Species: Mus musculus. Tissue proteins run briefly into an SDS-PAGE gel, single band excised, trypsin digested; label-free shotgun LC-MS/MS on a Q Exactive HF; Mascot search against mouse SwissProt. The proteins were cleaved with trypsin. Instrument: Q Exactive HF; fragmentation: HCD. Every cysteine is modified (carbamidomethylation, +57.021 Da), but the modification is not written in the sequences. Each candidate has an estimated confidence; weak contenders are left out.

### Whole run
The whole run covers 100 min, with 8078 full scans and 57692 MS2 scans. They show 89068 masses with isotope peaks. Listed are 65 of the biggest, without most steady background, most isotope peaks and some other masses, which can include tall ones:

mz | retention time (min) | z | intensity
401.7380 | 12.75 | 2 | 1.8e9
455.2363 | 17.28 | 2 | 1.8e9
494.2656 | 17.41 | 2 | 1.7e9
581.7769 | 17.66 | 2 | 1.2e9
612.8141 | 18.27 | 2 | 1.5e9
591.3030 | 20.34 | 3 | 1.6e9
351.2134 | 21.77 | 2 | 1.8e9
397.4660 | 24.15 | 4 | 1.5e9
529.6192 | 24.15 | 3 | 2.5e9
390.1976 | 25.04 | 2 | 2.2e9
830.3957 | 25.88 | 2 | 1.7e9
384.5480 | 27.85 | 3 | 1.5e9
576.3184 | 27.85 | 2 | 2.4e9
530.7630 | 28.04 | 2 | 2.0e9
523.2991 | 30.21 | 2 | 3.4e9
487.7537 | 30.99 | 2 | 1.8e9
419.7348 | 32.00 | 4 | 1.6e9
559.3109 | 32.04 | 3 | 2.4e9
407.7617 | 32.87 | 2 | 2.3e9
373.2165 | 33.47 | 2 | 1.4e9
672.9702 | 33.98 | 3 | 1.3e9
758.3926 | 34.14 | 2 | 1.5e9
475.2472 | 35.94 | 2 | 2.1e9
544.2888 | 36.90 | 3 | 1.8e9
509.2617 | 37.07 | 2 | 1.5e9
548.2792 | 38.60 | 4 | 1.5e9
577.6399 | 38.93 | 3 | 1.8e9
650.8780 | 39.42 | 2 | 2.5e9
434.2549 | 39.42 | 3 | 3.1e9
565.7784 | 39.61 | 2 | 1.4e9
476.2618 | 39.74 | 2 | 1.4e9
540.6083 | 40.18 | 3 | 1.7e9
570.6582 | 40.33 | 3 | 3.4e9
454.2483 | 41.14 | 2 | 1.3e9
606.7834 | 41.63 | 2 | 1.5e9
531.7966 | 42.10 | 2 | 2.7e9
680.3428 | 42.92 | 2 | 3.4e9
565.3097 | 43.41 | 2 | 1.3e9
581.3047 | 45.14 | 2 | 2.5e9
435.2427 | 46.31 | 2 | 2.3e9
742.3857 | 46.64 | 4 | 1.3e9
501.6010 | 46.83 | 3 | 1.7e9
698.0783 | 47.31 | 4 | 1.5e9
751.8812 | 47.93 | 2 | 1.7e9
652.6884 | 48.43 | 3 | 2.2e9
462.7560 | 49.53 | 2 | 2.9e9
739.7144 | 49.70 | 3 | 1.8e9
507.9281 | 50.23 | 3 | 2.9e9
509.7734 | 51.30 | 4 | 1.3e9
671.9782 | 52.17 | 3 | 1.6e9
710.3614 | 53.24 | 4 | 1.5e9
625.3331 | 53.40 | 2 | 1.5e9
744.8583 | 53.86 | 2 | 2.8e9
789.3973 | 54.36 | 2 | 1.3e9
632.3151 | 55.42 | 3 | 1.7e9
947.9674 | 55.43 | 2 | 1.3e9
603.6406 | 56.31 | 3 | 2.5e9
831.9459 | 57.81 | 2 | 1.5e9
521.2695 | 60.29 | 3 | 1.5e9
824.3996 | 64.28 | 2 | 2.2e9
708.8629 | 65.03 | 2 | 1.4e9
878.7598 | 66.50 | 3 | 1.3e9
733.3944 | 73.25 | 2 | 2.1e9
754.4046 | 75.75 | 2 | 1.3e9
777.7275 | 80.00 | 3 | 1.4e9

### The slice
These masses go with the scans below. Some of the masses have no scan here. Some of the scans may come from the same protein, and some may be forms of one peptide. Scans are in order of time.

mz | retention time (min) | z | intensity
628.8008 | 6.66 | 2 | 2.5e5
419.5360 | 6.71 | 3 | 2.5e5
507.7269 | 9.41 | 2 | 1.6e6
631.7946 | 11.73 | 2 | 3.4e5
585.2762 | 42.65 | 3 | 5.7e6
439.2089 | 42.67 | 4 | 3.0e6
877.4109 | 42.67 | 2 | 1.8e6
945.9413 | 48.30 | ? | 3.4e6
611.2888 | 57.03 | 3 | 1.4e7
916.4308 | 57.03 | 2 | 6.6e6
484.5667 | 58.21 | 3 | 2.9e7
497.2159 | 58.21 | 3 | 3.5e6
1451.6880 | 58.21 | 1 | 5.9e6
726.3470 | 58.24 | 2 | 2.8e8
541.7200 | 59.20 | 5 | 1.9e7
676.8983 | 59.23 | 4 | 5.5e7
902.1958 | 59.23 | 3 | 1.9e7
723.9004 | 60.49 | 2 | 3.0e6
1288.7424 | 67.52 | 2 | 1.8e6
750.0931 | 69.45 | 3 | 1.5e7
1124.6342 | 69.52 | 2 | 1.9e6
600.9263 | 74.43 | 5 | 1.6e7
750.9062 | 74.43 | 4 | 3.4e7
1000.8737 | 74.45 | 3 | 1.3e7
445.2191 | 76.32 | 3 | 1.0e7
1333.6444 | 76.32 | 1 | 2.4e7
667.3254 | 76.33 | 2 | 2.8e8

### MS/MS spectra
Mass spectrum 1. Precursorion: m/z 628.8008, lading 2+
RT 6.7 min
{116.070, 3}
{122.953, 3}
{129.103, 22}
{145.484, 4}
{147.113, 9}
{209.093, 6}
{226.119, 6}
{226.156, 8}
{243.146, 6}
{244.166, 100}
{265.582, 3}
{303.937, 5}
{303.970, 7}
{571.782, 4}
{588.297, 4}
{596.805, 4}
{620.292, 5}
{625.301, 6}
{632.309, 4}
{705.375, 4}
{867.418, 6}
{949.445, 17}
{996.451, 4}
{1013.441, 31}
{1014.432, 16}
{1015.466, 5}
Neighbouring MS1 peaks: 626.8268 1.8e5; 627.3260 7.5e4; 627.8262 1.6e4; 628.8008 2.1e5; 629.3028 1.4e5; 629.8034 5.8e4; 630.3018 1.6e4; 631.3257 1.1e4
Best candidate: NKM[+15.9949]EIHEDPK, very strong, 99%
Peak annotations: 147.113 = y1 | 244.166 = y2 | 625.301 = y5 | 867.418 = y7 | 571.782 = y9^2 | 243.146 = b2 | 632.309 = b5 | 1013.441 = b8 | 129.103 = y1-H2O | 226.156 = y2-H2O | 996.451 = y8-H2O | 226.119 = b2-NH3 | 705.375 = b6-CH4SO | 949.445 = b8-CH4SO | 596.805 = precursor-CH4SO^2 | 620.292 = precursor-NH3^2

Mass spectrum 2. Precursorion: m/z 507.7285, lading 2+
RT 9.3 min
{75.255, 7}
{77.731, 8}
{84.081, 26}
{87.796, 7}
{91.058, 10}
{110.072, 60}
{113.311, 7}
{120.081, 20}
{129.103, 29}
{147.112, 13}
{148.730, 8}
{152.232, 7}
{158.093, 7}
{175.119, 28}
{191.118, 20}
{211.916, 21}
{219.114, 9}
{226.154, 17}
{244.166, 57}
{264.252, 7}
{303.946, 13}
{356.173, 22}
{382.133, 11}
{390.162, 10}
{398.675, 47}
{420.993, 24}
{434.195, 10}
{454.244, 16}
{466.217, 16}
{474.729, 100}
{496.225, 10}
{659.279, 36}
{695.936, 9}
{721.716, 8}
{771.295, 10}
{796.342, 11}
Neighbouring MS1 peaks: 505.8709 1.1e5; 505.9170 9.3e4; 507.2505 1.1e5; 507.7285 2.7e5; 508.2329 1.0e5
Compared with scan 1, the neutral mass is about 242.14 Da lighter. Recurring here: scan 1's y1 and y2. Moved by the same mass: that scan's b5 to 390.162 (b3 here), b8 to 771.295 (b6 here).
Best candidate: M[+15.9949]EIHEDPK, strong, 85%; or none of these, very weak, 15%
Peak annotations: 147.112 = y1 | 244.166 = y2 | 390.162 = b3 | 771.295 = b6 | 129.103 = y1-H2O | 226.154 = y2-H2O | 382.133 = internal-HED | 84.081 = imm(K-NH3) | 110.072 = imm(H)

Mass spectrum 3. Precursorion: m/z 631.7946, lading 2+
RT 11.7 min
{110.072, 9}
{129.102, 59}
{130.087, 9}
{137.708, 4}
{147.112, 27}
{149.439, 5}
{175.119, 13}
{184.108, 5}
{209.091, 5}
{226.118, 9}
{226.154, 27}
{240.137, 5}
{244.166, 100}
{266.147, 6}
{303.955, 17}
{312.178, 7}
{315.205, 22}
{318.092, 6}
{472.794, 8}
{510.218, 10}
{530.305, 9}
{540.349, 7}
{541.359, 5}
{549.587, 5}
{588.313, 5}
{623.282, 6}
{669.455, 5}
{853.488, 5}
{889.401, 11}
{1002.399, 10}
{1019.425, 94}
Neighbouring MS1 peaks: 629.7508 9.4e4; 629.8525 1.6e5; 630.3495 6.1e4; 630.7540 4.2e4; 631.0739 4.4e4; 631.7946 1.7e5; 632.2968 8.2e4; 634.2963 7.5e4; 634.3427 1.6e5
Best candidate: NKMEIHEDPK and a sodium ion in place of a proton (+21.982 Da), position not fixed by the fragments, weak, 40%; or none of these, weak, 60%
Peak annotations: 147.112 = y1 | 244.166 = y2 | 510.218 = y4 | 889.401 = y7 | 1019.425 = b8 | 129.102 = y1-H2O | 130.087 = y1-NH3 | 226.154 = y2-H2O | 226.118 = b2-NH3 | 1002.399 = b8-NH3 | 623.282 = precursor-NH3^2 | 110.072 = imm(H)

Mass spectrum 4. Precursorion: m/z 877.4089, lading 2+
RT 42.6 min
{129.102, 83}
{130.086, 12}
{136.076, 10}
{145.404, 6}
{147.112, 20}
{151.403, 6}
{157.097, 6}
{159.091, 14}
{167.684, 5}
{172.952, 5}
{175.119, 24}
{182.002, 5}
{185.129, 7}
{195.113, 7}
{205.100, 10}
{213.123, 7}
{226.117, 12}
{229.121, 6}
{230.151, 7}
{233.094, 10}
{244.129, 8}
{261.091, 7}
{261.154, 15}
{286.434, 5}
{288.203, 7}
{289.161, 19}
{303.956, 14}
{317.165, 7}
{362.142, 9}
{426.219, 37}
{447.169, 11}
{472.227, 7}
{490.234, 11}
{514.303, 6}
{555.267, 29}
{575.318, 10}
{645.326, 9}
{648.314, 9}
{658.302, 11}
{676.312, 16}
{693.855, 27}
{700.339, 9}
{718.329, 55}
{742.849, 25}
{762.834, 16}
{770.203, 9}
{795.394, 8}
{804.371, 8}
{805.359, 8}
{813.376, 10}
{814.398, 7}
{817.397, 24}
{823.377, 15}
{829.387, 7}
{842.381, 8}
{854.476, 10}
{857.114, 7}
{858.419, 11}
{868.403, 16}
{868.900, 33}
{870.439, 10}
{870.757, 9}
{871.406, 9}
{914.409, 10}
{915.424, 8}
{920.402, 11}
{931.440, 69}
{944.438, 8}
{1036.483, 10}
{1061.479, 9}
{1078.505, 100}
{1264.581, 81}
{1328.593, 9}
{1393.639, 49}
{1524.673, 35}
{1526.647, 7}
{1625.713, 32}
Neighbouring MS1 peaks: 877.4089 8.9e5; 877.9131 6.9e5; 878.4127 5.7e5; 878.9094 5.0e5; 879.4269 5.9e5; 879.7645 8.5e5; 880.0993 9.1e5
Best candidate: KTMEWFNVYEHNR, very strong, 99%
Peak annotations: 175.119 = y1 | 289.161 = y2 | 426.219 = y3 | 555.267 = y4 | 718.329 = y5 | 817.397 = y6 | 931.440 = y7 | 1078.505 = y8 | 1264.581 = y9 | 1393.639 = y10 | 1524.673 = y11 | 762.834 = y11^2 | 1625.713 = y12 | 813.376 = y12^2 | 230.151 = b2 | 490.234 = b4 | 676.312 = b5 | 823.377 = b6 | 1036.483 = b8 | 1328.593 = b10 | 914.409 = y7-NH3 | 1061.479 = y8-NH3 | 804.371 = y12-H2O^2 | 213.123 = b2-NH3 | 472.227 = b4-H2O | 658.302 = b5-H2O | 805.359 = b6-H2O | 920.402 = b7-NH3 | 648.314 = a5 | 868.403 = precursor-H2O^2 | 868.900 = precursor-NH3^2 | 205.100 = internal-TM-CO | 233.094 = internal-TM | 261.091 = internal-ME | 447.169 = internal-MEW | 136.076 = imm(Y) | 159.091 = imm(W)

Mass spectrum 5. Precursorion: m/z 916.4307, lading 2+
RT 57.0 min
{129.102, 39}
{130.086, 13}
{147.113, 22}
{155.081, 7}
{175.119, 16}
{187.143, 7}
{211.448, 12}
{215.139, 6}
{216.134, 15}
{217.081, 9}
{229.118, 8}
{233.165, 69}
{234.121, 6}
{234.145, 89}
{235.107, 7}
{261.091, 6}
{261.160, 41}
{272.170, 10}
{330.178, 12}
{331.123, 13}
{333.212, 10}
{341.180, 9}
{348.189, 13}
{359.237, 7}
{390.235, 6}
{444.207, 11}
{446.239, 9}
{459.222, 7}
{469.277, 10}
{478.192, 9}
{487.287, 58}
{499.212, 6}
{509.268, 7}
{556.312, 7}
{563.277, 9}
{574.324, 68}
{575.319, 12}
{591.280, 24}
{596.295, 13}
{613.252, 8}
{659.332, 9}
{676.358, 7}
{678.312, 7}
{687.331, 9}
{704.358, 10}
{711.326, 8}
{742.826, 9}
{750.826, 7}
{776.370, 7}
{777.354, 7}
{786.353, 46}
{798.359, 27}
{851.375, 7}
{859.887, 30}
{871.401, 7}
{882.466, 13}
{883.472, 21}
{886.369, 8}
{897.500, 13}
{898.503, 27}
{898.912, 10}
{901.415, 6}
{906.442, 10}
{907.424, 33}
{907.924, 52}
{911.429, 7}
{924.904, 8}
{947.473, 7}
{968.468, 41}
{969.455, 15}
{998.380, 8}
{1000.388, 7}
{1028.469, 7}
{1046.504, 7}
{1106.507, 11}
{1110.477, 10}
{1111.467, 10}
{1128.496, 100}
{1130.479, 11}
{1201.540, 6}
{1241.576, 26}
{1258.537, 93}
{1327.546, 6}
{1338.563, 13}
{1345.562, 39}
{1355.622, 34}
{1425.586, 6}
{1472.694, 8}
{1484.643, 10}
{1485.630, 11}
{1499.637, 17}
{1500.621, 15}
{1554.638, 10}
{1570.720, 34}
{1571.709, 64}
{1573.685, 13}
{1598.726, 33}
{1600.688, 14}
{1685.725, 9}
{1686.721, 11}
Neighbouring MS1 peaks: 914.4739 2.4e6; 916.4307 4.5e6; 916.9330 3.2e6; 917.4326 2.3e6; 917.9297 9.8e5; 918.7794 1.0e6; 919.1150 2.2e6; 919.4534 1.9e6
Best candidate: IFSENICGLSDSPGVSK + a sodium ion in place of a proton (+21.982 Da) (site open), strong, 90%
Peak annotations: 147.113 = y1 | 234.145 = y2 | 333.212 = y3 | 390.235 = y4 | 487.287 = y5 | 574.324 = y6 | 711.326 = y7 | 798.359 = y8 | 911.429 = y9 | 968.468 = y10 | 1128.496 = y11 | 1241.576 = y12 | 1355.622 = y13 | 678.312 = y13^2 | 1484.643 = y14 | 742.826 = y14^2 | 1571.709 = y15 | 786.353 = y15^2 | 859.887 = y16^2 | 261.160 = b2 | 348.189 = b3 | 591.280 = b5 | 704.358 = b6 | 1258.537 = b11 | 1345.562 = b12 | 1499.637 = b14 | 1598.726 = b15 | 1685.725 = b16 | 129.102 = y1-H2O | 130.086 = y1-NH3 | 216.134 = y2-H2O | 469.277 = y5-H2O | 556.312 = y6-H2O | 1110.477 = y11-H2O | 1111.467 = y11-NH3 | 777.354 = y15-H2O^2 | 851.375 = y16-NH3^2 | 330.178 = b3-H2O | 459.222 = b4-H2O | 687.331 = b6-NH3 | 1327.546 = b12-H2O | 1425.586 = b13-NH3 | 233.165 = a2 | 563.277 = a5 | 1570.720 = a15 | 907.424 = precursor-H2O^2 | 907.924 = precursor-NH3^2 | 155.081 = internal-PG | 217.081 = internal-SE | 235.107 = internal-FS | 331.123 = internal-SEN | 341.180 = internal-SPGV | 444.207 = internal-SENI | 478.192 = internal-FSEN | 1686.721 = b16 M+1

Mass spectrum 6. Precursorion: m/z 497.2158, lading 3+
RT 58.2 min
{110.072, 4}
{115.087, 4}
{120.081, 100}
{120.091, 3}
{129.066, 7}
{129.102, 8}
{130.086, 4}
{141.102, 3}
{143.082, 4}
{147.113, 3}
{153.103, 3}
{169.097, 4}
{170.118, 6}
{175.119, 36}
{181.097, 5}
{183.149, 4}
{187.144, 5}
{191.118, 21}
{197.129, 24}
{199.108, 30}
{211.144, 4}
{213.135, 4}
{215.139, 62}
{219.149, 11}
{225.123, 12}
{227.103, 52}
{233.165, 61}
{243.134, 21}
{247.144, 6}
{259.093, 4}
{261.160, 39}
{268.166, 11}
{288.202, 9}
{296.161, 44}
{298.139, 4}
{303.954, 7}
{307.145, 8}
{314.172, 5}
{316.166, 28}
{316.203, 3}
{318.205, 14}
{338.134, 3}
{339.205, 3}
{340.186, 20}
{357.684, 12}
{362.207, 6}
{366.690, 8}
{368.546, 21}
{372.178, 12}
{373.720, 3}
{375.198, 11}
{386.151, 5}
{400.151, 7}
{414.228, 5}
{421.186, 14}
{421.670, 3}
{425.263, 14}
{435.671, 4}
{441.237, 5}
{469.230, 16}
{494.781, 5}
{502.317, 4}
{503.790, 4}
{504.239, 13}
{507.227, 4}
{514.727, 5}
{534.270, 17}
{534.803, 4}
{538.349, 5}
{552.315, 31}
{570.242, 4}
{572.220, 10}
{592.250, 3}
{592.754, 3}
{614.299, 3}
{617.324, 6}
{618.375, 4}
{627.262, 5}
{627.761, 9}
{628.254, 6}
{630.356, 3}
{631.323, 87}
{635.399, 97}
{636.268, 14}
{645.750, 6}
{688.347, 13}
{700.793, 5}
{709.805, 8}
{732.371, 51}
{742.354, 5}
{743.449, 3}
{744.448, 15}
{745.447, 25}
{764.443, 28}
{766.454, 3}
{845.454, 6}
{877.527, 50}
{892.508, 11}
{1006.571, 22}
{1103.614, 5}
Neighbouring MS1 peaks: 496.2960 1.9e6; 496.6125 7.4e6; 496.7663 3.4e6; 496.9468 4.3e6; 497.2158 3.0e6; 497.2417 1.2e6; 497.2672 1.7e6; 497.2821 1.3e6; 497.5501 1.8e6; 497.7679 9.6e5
Best candidate: AFNELGEALAECK + a calcium ion in place of two protons (+37.947 Da) (site open), very weak, 35%; or none of these, moderate, 65%
Peak annotations: 147.113 = y1 | 307.145 = y2 | 507.227 = y4 | 514.727 = y9^2 | 636.268 = y11^2 | 709.805 = y12^2 | 129.102 = y1-H2O | 130.086 = y1-NH3 | 570.242 = y10-H2O^2 | 627.262 = y11-H2O^2 | 627.761 = y11-NH3^2 | 700.793 = y12-H2O^2 | 614.299 = b6-H2O | 191.118 = a2 | 120.081 = imm(F)

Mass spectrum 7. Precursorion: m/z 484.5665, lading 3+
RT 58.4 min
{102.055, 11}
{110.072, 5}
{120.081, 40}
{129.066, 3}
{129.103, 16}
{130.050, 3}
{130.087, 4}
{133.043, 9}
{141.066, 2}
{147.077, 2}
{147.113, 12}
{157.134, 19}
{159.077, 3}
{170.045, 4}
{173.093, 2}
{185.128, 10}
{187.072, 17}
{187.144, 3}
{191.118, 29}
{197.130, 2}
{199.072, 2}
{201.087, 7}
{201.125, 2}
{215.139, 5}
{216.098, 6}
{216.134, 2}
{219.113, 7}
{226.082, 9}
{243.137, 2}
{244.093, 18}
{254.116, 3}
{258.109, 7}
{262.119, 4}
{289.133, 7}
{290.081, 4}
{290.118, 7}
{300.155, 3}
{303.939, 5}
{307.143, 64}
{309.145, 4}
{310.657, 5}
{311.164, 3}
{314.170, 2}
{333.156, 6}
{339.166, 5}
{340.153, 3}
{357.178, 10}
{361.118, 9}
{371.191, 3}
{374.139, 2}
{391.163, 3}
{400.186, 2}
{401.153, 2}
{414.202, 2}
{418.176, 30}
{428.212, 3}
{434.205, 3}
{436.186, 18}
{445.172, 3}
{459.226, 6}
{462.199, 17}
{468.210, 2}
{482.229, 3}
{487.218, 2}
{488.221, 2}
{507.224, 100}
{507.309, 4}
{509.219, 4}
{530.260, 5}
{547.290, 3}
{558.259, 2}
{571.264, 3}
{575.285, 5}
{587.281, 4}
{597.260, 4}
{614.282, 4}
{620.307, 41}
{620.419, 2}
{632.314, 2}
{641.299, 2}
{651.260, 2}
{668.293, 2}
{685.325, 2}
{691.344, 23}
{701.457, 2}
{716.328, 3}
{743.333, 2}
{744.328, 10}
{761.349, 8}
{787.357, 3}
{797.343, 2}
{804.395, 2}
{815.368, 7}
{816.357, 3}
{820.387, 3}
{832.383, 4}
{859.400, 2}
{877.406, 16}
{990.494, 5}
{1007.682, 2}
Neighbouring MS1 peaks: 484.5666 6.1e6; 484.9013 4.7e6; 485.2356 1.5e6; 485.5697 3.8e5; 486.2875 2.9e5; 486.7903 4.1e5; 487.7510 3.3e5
Best candidate: AFNELGEALAECK, very strong, 99%
Peak annotations: 147.113 = y1 | 307.143 = y2 | 436.186 = y3 | 507.224 = y4 | 254.116 = y4^2 | 620.307 = y5 | 310.657 = y5^2 | 691.344 = y6 | 820.387 = y7 | 877.406 = y8 | 990.494 = y9 | 219.113 = b2 | 333.156 = b3 | 462.199 = b4 | 575.285 = b5 | 761.349 = b7 | 832.383 = b8 | 129.103 = y1-H2O | 130.087 = y1-NH3 | 289.133 = y2-H2O | 290.118 = y2-NH3 | 418.176 = y3-H2O | 859.400 = y8-H2O | 445.172 = b4-NH3 | 558.259 = b5-NH3 | 743.333 = b7-H2O | 191.118 = a2 | 434.205 = a4 | 547.290 = a5 | 157.134 = internal-AL-CO | 159.077 = internal-GE-CO | 173.093 = internal-EA-CO | 185.128 = internal-AL | 187.072 = internal-GE | 201.087 = internal-EA | 216.098 = internal-NE-CO | 226.082 = internal-NE-H2O | 244.093 = internal-NE | 258.109 = internal-GEA | 262.119 = internal-FN | 290.081 = internal-EC | 300.155 = internal-ELG | 314.170 = internal-EAL | 339.166 = internal-NEL-H2O | 357.178 = internal-NEL | 361.118 = internal-AEC | 371.191 = internal-LGEA | 391.163 = internal-FNE | 102.055 = imm(E) | 120.081 = imm(F) | 133.043 = imm(C(cam))

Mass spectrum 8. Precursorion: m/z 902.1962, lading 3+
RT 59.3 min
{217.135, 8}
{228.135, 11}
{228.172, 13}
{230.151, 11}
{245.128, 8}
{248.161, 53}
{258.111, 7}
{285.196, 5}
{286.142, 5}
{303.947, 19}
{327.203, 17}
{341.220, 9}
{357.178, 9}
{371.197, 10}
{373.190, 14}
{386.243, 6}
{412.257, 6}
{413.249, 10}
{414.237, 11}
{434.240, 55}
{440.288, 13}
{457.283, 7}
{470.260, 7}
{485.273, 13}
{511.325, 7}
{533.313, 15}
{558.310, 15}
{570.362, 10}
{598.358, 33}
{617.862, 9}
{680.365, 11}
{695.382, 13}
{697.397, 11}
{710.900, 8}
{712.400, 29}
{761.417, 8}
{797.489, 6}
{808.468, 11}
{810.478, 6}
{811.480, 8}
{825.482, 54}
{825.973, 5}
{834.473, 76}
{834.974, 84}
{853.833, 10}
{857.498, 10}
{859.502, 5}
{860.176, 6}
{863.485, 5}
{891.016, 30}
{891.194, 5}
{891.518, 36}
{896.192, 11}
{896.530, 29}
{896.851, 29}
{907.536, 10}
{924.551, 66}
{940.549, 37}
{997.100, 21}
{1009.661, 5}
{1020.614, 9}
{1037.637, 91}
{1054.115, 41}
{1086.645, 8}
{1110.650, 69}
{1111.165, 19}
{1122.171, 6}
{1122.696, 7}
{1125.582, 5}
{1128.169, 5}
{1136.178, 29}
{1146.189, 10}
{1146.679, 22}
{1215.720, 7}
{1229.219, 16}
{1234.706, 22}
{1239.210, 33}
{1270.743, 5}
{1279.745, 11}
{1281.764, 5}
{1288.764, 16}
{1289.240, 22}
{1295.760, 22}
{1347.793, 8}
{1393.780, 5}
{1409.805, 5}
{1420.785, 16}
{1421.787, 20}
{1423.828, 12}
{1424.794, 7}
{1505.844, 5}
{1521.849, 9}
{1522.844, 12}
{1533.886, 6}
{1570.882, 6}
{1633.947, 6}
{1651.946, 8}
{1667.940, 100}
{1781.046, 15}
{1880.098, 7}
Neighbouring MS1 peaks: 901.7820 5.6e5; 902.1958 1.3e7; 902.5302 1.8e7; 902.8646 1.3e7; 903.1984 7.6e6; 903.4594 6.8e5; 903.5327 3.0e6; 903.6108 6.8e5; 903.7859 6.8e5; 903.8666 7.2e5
Best candidate: KVGEALNLVIPFQGKPRPQVVWTK, very strong, 99%
Peak annotations: 248.161 = y2 | 434.240 = y3 | 533.313 = y4 | 857.498 = y7 | 1110.650 = y9 | 1295.760 = y11 | 1423.828 = y12 | 1570.882 = y13 | 1667.940 = y14 | 834.473 = y14^2 | 1781.046 = y15 | 891.016 = y15^2 | 1880.098 = y16 | 940.549 = y16^2 | 997.100 = y17^2 | 1054.115 = y18^2 | 1146.189 = y20^2 | 1239.210 = y22^2 | 1288.764 = y23^2 | 859.502 = y23^3 | 228.172 = b2 | 285.196 = b3 | 414.237 = b4 | 485.273 = b5 | 598.358 = b6 | 712.400 = b7 | 825.482 = b8 | 413.249 = b8^2 | 924.551 = b9 | 1037.637 = b10 | 1281.764 = b12 | 1409.805 = b13 | 1086.645 = b20^2 | 1136.178 = b21^2 | 1229.219 = b22^2 | 1279.745 = b23^2 | 230.151 = y2-H2O | 825.973 = y14-NH3^2 | 695.382 = b7-NH3 | 808.468 = b8-NH3 | 907.536 = b9-NH3 | 1020.614 = b10-NH3 | 1270.743 = b23-H2O^2 | 386.243 = a4 | 570.362 = a6 | 797.489 = a8 | 896.192 = precursor-H2O^3 | 896.530 = precursor-NH3^3 | 217.135 = internal-PF-CO | 228.135 = internal-LN | 245.128 = internal-PF | 258.111 = internal-GEA | 286.142 = internal-VGE | 327.203 = internal-NLV | 341.220 = internal-LNL | 357.178 = internal-VGEA | 371.197 = internal-GEAL | 373.190 = internal-PFQ | 412.257 = internal-ALNL | 440.288 = internal-LNLV | 457.283 = internal-VIPF | 558.310 = internal-PFQGK | 834.974 = y14^2 M+1 | 891.518 = y15^2 M+1

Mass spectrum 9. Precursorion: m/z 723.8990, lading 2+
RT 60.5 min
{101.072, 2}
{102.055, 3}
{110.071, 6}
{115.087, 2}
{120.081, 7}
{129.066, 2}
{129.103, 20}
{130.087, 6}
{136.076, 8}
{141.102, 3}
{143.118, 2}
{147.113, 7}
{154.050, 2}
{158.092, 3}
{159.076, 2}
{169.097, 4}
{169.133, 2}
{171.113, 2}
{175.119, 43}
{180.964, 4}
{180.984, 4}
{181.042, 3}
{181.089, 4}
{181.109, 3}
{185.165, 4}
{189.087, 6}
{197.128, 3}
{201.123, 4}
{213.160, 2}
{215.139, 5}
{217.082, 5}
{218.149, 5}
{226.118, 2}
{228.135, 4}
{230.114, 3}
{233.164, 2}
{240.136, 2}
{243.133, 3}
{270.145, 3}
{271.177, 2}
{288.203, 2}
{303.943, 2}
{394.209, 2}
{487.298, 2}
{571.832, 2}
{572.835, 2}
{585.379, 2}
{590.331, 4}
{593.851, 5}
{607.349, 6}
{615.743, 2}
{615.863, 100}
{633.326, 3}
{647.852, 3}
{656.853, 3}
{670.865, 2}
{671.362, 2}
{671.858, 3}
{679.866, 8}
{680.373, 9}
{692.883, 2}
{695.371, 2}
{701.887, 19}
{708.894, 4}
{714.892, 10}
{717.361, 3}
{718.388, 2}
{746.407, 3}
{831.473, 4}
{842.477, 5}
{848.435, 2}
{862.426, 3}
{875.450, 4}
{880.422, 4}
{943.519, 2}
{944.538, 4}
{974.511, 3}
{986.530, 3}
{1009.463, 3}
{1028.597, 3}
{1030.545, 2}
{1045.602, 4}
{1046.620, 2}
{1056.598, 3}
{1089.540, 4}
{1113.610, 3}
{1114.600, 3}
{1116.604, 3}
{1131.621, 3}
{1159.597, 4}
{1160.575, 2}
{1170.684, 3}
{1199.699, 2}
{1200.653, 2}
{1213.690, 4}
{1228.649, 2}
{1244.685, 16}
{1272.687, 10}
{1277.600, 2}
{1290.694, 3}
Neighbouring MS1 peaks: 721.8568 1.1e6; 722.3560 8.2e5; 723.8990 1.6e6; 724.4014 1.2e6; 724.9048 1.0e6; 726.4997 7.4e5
Best candidate: unidentified

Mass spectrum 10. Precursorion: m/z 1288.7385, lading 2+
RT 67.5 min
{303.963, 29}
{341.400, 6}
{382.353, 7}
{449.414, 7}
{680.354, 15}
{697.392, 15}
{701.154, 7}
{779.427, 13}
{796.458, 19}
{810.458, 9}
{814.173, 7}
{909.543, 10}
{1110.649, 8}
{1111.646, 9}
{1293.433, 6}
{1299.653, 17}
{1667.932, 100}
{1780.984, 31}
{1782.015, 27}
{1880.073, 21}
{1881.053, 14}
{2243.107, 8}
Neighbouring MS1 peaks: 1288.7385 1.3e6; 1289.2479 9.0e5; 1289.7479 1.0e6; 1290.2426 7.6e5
Against scan 8, the neutral mass is about 128.10 Da lighter. Recurring here: that scan's y9, y14 and y16. Moved by the same mass: that scan's b8 to 697.392 (b7 here), b9 to 796.458 (b8 here), b10 to 909.543 (b9 here).
Best candidate: VGEALNLVIPFQGKPRPQVVWTK, weak, 60%; or none of these, weak, 40%
Peak annotations: 1110.649 = y9 | 1667.932 = y14 | 1880.073 = y16 | 697.392 = b7 | 796.458 = b8 | 909.543 = b9 | 680.354 = b7-NH3 | 779.427 = b8-NH3 | 1111.646 = y9 M+1

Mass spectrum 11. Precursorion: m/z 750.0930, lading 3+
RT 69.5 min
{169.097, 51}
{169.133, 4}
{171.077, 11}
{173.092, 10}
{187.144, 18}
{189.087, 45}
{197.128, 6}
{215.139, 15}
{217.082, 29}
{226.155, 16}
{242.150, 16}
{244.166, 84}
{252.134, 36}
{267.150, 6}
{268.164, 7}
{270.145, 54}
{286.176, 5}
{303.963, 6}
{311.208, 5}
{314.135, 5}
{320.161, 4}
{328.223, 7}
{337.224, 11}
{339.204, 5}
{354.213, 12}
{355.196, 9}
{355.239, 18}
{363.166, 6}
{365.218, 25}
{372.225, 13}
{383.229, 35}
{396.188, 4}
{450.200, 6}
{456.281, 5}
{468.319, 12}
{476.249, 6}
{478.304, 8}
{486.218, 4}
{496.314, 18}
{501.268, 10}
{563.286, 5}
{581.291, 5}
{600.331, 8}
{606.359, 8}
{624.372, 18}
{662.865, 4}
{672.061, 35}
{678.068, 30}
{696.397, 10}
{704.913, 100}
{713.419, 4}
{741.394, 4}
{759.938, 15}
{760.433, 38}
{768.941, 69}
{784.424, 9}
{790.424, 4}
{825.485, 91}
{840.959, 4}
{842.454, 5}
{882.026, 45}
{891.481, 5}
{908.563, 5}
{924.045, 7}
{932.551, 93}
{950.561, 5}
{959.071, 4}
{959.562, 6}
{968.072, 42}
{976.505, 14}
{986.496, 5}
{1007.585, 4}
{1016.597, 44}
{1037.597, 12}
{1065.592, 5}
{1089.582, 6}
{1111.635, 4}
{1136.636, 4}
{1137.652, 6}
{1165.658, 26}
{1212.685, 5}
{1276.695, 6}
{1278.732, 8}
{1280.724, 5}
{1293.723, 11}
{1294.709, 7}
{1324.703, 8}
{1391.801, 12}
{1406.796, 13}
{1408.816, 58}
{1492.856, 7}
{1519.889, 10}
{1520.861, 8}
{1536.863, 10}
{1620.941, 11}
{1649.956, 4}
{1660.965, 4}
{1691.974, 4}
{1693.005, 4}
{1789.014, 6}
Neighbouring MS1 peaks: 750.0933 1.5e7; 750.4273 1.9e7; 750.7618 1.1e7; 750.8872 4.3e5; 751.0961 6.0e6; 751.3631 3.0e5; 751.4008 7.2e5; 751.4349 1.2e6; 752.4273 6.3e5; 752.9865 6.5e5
Best candidate: SEPATLLQPVTIREIVEQPK, very strong, 99%
Peak annotations: 244.166 = y2 | 372.225 = y3 | 501.268 = y4 | 600.331 = y5 | 713.419 = y6 | 842.454 = y7 | 1111.635 = y9 | 1212.685 = y10 | 1408.816 = y12 | 704.913 = y12^2 | 1536.863 = y13 | 768.941 = y13^2 | 1649.956 = y14 | 825.485 = y14^2 | 882.026 = y15^2 | 932.551 = y16^2 | 968.072 = y17^2 | 1016.597 = y18^2 | 678.068 = y18^3 | 217.082 = b2 | 314.135 = b3 | 486.218 = b5 | 1406.796 = b13 | 226.155 = y2-H2O | 354.213 = y3-H2O | 355.196 = y3-NH3 | 696.397 = y6-NH3 | 1391.801 = y12-NH3 | 759.938 = y13-H2O^2 | 760.433 = y13-NH3^2 | 924.045 = y16-NH3^2 | 959.071 = y17-H2O^2 | 959.562 = y17-NH3^2 | 1007.585 = y18-H2O^2 | 581.291 = b6-H2O | 189.087 = a2 | 169.097 = internal-PA | 169.133 = internal-PV-CO | 173.092 = internal-AT | 187.144 = internal-TL-CO | 197.128 = internal-PV | 215.139 = internal-TL | 242.150 = internal-LQ | 252.134 = internal-PAT-H2O | 268.164 = internal-ATL-H2O | 270.145 = internal-PAT | 286.176 = internal-ATL | 328.223 = internal-TLL | 339.204 = internal-LQP | 383.229 = internal-PATL | 456.281 = internal-TLLQ | 496.314 = internal-PATLL | 624.372 = internal-PATLLQ

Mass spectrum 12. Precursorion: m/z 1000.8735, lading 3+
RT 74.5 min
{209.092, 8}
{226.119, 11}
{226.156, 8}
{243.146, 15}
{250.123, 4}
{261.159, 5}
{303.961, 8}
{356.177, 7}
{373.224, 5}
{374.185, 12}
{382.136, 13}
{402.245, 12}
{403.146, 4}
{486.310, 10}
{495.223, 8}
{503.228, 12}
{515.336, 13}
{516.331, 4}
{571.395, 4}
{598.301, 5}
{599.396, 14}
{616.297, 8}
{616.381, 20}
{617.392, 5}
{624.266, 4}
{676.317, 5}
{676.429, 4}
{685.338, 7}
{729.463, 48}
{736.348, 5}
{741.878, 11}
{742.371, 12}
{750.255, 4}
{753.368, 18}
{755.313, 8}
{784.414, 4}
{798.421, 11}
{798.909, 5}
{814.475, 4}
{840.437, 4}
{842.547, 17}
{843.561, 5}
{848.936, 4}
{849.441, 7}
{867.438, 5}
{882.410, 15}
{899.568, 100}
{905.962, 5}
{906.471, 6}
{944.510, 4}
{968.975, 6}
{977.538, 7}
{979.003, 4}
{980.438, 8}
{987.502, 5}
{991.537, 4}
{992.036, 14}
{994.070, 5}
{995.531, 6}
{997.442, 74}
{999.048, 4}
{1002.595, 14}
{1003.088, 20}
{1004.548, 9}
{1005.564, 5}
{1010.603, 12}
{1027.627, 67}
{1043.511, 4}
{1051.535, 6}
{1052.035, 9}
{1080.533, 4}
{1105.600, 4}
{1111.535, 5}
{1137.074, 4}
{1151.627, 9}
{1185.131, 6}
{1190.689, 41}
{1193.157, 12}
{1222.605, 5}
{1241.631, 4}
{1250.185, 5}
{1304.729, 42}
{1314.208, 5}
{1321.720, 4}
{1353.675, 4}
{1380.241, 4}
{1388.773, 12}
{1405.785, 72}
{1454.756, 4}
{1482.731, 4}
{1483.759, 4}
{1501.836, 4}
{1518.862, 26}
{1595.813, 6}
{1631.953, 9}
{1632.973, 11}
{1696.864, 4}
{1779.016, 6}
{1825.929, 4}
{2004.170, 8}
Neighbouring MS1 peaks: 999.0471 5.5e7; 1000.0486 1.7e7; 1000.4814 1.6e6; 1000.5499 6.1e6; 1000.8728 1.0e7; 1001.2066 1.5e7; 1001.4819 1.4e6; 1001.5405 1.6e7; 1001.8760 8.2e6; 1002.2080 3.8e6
Best candidate: NKMEIHEDPKFLITNYQGILTLNIR, very strong, 99%
Peak annotations: 402.245 = y3 | 515.336 = y4 | 616.381 = y5 | 729.463 = y6 | 842.547 = y7 | 899.568 = y8 | 1027.627 = y9 | 1190.689 = y10 | 1304.729 = y11 | 1405.785 = y12 | 1518.862 = y13 | 1631.953 = y14 | 1779.016 = y15 | 2004.170 = y17 | 1002.595 = y17^2 | 1193.157 = y20^2 | 1314.208 = y22^2 | 243.146 = b2 | 374.185 = b3 | 503.228 = b4 | 753.368 = b6 | 882.410 = b7 | 997.442 = b8 | 1222.605 = b10 | 685.338 = b11^2 | 1482.731 = b12 | 741.878 = b12^2 | 1595.813 = b13 | 798.421 = b13^2 | 1696.864 = b14 | 848.936 = b14^2 | 905.962 = b15^2 | 987.502 = b16^2 | 1051.535 = b17^2 | 1010.603 = y9-NH3 | 1388.773 = y12-NH3 | 1501.836 = y13-NH3 | 994.070 = y17-NH3^2 | 226.119 = b2-NH3 | 356.177 = b3-H2O | 598.301 = b5-H2O | 736.348 = b6-NH3 | 676.317 = b11-H2O^2 | 840.437 = b14-NH3^2 | 1454.756 = a12 | 226.156 = internal-PK | 261.159 = internal-FL | 373.224 = internal-PKF | 382.136 = internal-HED | 486.310 = internal-PKFL | 495.223 = internal-IHED | 599.396 = internal-PKFLI | 849.441 = b14^2 M+1 | 906.471 = b15^2 M+1 | 1052.035 = b17^2 M+1

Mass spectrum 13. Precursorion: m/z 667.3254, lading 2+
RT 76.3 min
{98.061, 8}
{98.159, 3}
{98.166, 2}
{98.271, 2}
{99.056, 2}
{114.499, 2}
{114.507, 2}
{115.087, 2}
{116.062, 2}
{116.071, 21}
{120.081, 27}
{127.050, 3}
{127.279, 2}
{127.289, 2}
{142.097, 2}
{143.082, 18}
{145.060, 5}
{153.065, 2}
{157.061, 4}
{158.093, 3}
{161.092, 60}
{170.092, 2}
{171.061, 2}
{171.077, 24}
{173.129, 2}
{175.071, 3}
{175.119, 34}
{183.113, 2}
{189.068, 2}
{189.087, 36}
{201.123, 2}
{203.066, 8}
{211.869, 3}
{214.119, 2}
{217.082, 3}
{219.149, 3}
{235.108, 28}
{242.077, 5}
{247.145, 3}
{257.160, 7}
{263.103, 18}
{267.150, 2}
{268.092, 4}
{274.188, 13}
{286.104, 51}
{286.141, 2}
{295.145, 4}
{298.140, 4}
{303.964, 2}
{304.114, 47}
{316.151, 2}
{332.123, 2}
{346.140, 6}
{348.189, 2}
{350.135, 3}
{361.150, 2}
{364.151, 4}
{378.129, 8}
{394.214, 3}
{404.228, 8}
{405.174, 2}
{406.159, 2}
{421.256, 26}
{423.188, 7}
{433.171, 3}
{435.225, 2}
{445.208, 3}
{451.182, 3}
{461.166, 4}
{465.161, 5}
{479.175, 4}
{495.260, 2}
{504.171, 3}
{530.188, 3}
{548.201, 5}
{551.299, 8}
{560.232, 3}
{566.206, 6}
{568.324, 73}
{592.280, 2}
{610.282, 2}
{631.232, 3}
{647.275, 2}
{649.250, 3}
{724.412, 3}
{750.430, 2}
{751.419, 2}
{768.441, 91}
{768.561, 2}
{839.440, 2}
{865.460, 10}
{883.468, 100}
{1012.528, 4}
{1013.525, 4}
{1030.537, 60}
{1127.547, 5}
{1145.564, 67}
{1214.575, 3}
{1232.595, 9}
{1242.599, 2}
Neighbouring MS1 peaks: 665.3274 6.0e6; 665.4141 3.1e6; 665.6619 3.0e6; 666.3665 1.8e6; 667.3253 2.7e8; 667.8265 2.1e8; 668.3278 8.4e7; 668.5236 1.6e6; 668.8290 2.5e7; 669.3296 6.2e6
Best candidate: TSDFDTVFFVR, very strong, 99%
Peak annotations: 175.119 = y1 | 274.188 = y2 | 421.256 = y3 | 568.324 = y4 | 768.441 = y6 | 883.468 = y7 | 1030.537 = y8 | 1145.564 = y9 | 1232.595 = y10 | 189.087 = b2 | 304.114 = b3 | 451.182 = b4 | 566.206 = b5 | 158.093 = y1-NH3 | 257.160 = y2-NH3 | 404.228 = y3-NH3 | 551.299 = y4-NH3 | 750.430 = y6-H2O | 751.419 = y6-NH3 | 865.460 = y7-H2O | 1012.528 = y8-H2O | 1127.547 = y9-H2O | 1214.575 = y10-H2O | 171.077 = b2-H2O | 286.104 = b3-H2O | 433.171 = b4-H2O | 548.201 = b5-H2O | 649.250 = b6-H2O | 161.092 = a2 | 423.188 = a4 | 173.129 = internal-TV-CO | 175.071 = internal-SD-CO | 183.113 = internal-TV-H2O | 201.123 = internal-TV | 203.066 = internal-SD | 217.082 = internal-DT | 219.149 = internal-VF-CO | 235.108 = internal-DF-CO | 247.145 = internal-VF | 263.103 = internal-DF | 267.150 = internal-FF-CO | 295.145 = internal-FF | 298.140 = internal-DTV-H2O | 316.151 = internal-DTV | 332.123 = internal-SDF-H2O | 346.140 = internal-FDT-H2O | 348.189 = internal-TVF | 350.135 = internal-SDF | 364.151 = internal-FDT | 378.129 = internal-DFD | 394.214 = internal-VFF | 465.161 = internal-SDFD | 479.175 = internal-DFDT | 495.260 = internal-TVFF | 120.081 = imm(F) | 1013.525 = y8-H2O M+1

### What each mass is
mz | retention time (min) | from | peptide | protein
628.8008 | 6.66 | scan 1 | NKM[+15.9949]EIHEDPK | Mybpc2
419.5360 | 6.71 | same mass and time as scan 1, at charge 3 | NKM[+15.9949]EIHEDPK | Mybpc2
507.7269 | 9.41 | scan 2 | M[+15.9949]EIHEDPK | Mybpc2
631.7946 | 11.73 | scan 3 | NKMEIHEDPK plus a sodium ion in place of a proton (+21.982 Da), site not determined (only a guess) | Mybpc2, if the peptide is right
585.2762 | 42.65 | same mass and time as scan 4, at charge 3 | KTMEWFNVYEHNR | Mybpc2
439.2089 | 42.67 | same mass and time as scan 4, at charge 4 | KTMEWFNVYEHNR | Mybpc2
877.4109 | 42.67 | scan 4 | KTMEWFNVYEHNR | Mybpc2
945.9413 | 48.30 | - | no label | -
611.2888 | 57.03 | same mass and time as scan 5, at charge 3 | IFSENICGLSDSPGVSK with a sodium ion in place of a proton (+21.982 Da) (unlocalised) | Mybpc2
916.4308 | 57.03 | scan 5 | IFSENICGLSDSPGVSK and a sodium ion in place of a proton (+21.982 Da), position not fixed by the fragments | Mybpc2
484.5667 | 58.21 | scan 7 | AFNELGEALAECK | Mybpc2
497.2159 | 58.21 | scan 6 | AFNELGEALAECK + a calcium ion in place of two protons (+37.947 Da) (site open) (only a guess) | Mybpc2, if the peptide is right
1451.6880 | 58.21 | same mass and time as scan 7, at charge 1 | AFNELGEALAECK | Mybpc2
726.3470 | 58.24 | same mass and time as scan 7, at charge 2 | AFNELGEALAECK | Mybpc2
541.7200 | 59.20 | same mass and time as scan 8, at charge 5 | KVGEALNLVIPFQGKPRPQVVWTK | Mybpc2
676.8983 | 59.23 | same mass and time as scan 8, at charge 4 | KVGEALNLVIPFQGKPRPQVVWTK | Mybpc2
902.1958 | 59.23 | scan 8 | KVGEALNLVIPFQGKPRPQVVWTK | Mybpc2
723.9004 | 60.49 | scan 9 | no label | -
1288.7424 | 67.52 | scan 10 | VGEALNLVIPFQGKPRPQVVWTK (uncertain) | Mybpc2, if the peptide is right
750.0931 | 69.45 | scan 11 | SEPATLLQPVTIREIVEQPK | Mybpc2
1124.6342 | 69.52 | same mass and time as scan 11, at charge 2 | SEPATLLQPVTIREIVEQPK | Mybpc2
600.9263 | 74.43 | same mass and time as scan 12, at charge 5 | NKMEIHEDPKFLITNYQGILTLNIR | Mybpc2
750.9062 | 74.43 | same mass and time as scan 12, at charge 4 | NKMEIHEDPKFLITNYQGILTLNIR | Mybpc2
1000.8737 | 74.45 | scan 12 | NKMEIHEDPKFLITNYQGILTLNIR | Mybpc2
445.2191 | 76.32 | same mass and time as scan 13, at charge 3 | TSDFDTVFFVR | Mybpc2
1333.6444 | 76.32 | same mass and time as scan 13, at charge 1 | TSDFDTVFFVR | Mybpc2
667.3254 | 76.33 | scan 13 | TSDFDTVFFVR | Mybpc2

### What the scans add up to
- Scans 1, 2, 4, 5, 7, 8, 11, 12 and 13: 9 peptides of Myosin-binding protein C, fast-type (Mybpc2, Q5XKE0). These scans cover residues 815-834, 848-871, 885-895, 970-982, 1001-1017, 1079-1103 and 1117-1129 of its 1136 residues. Scans 3, 6 and 10 may belong here too.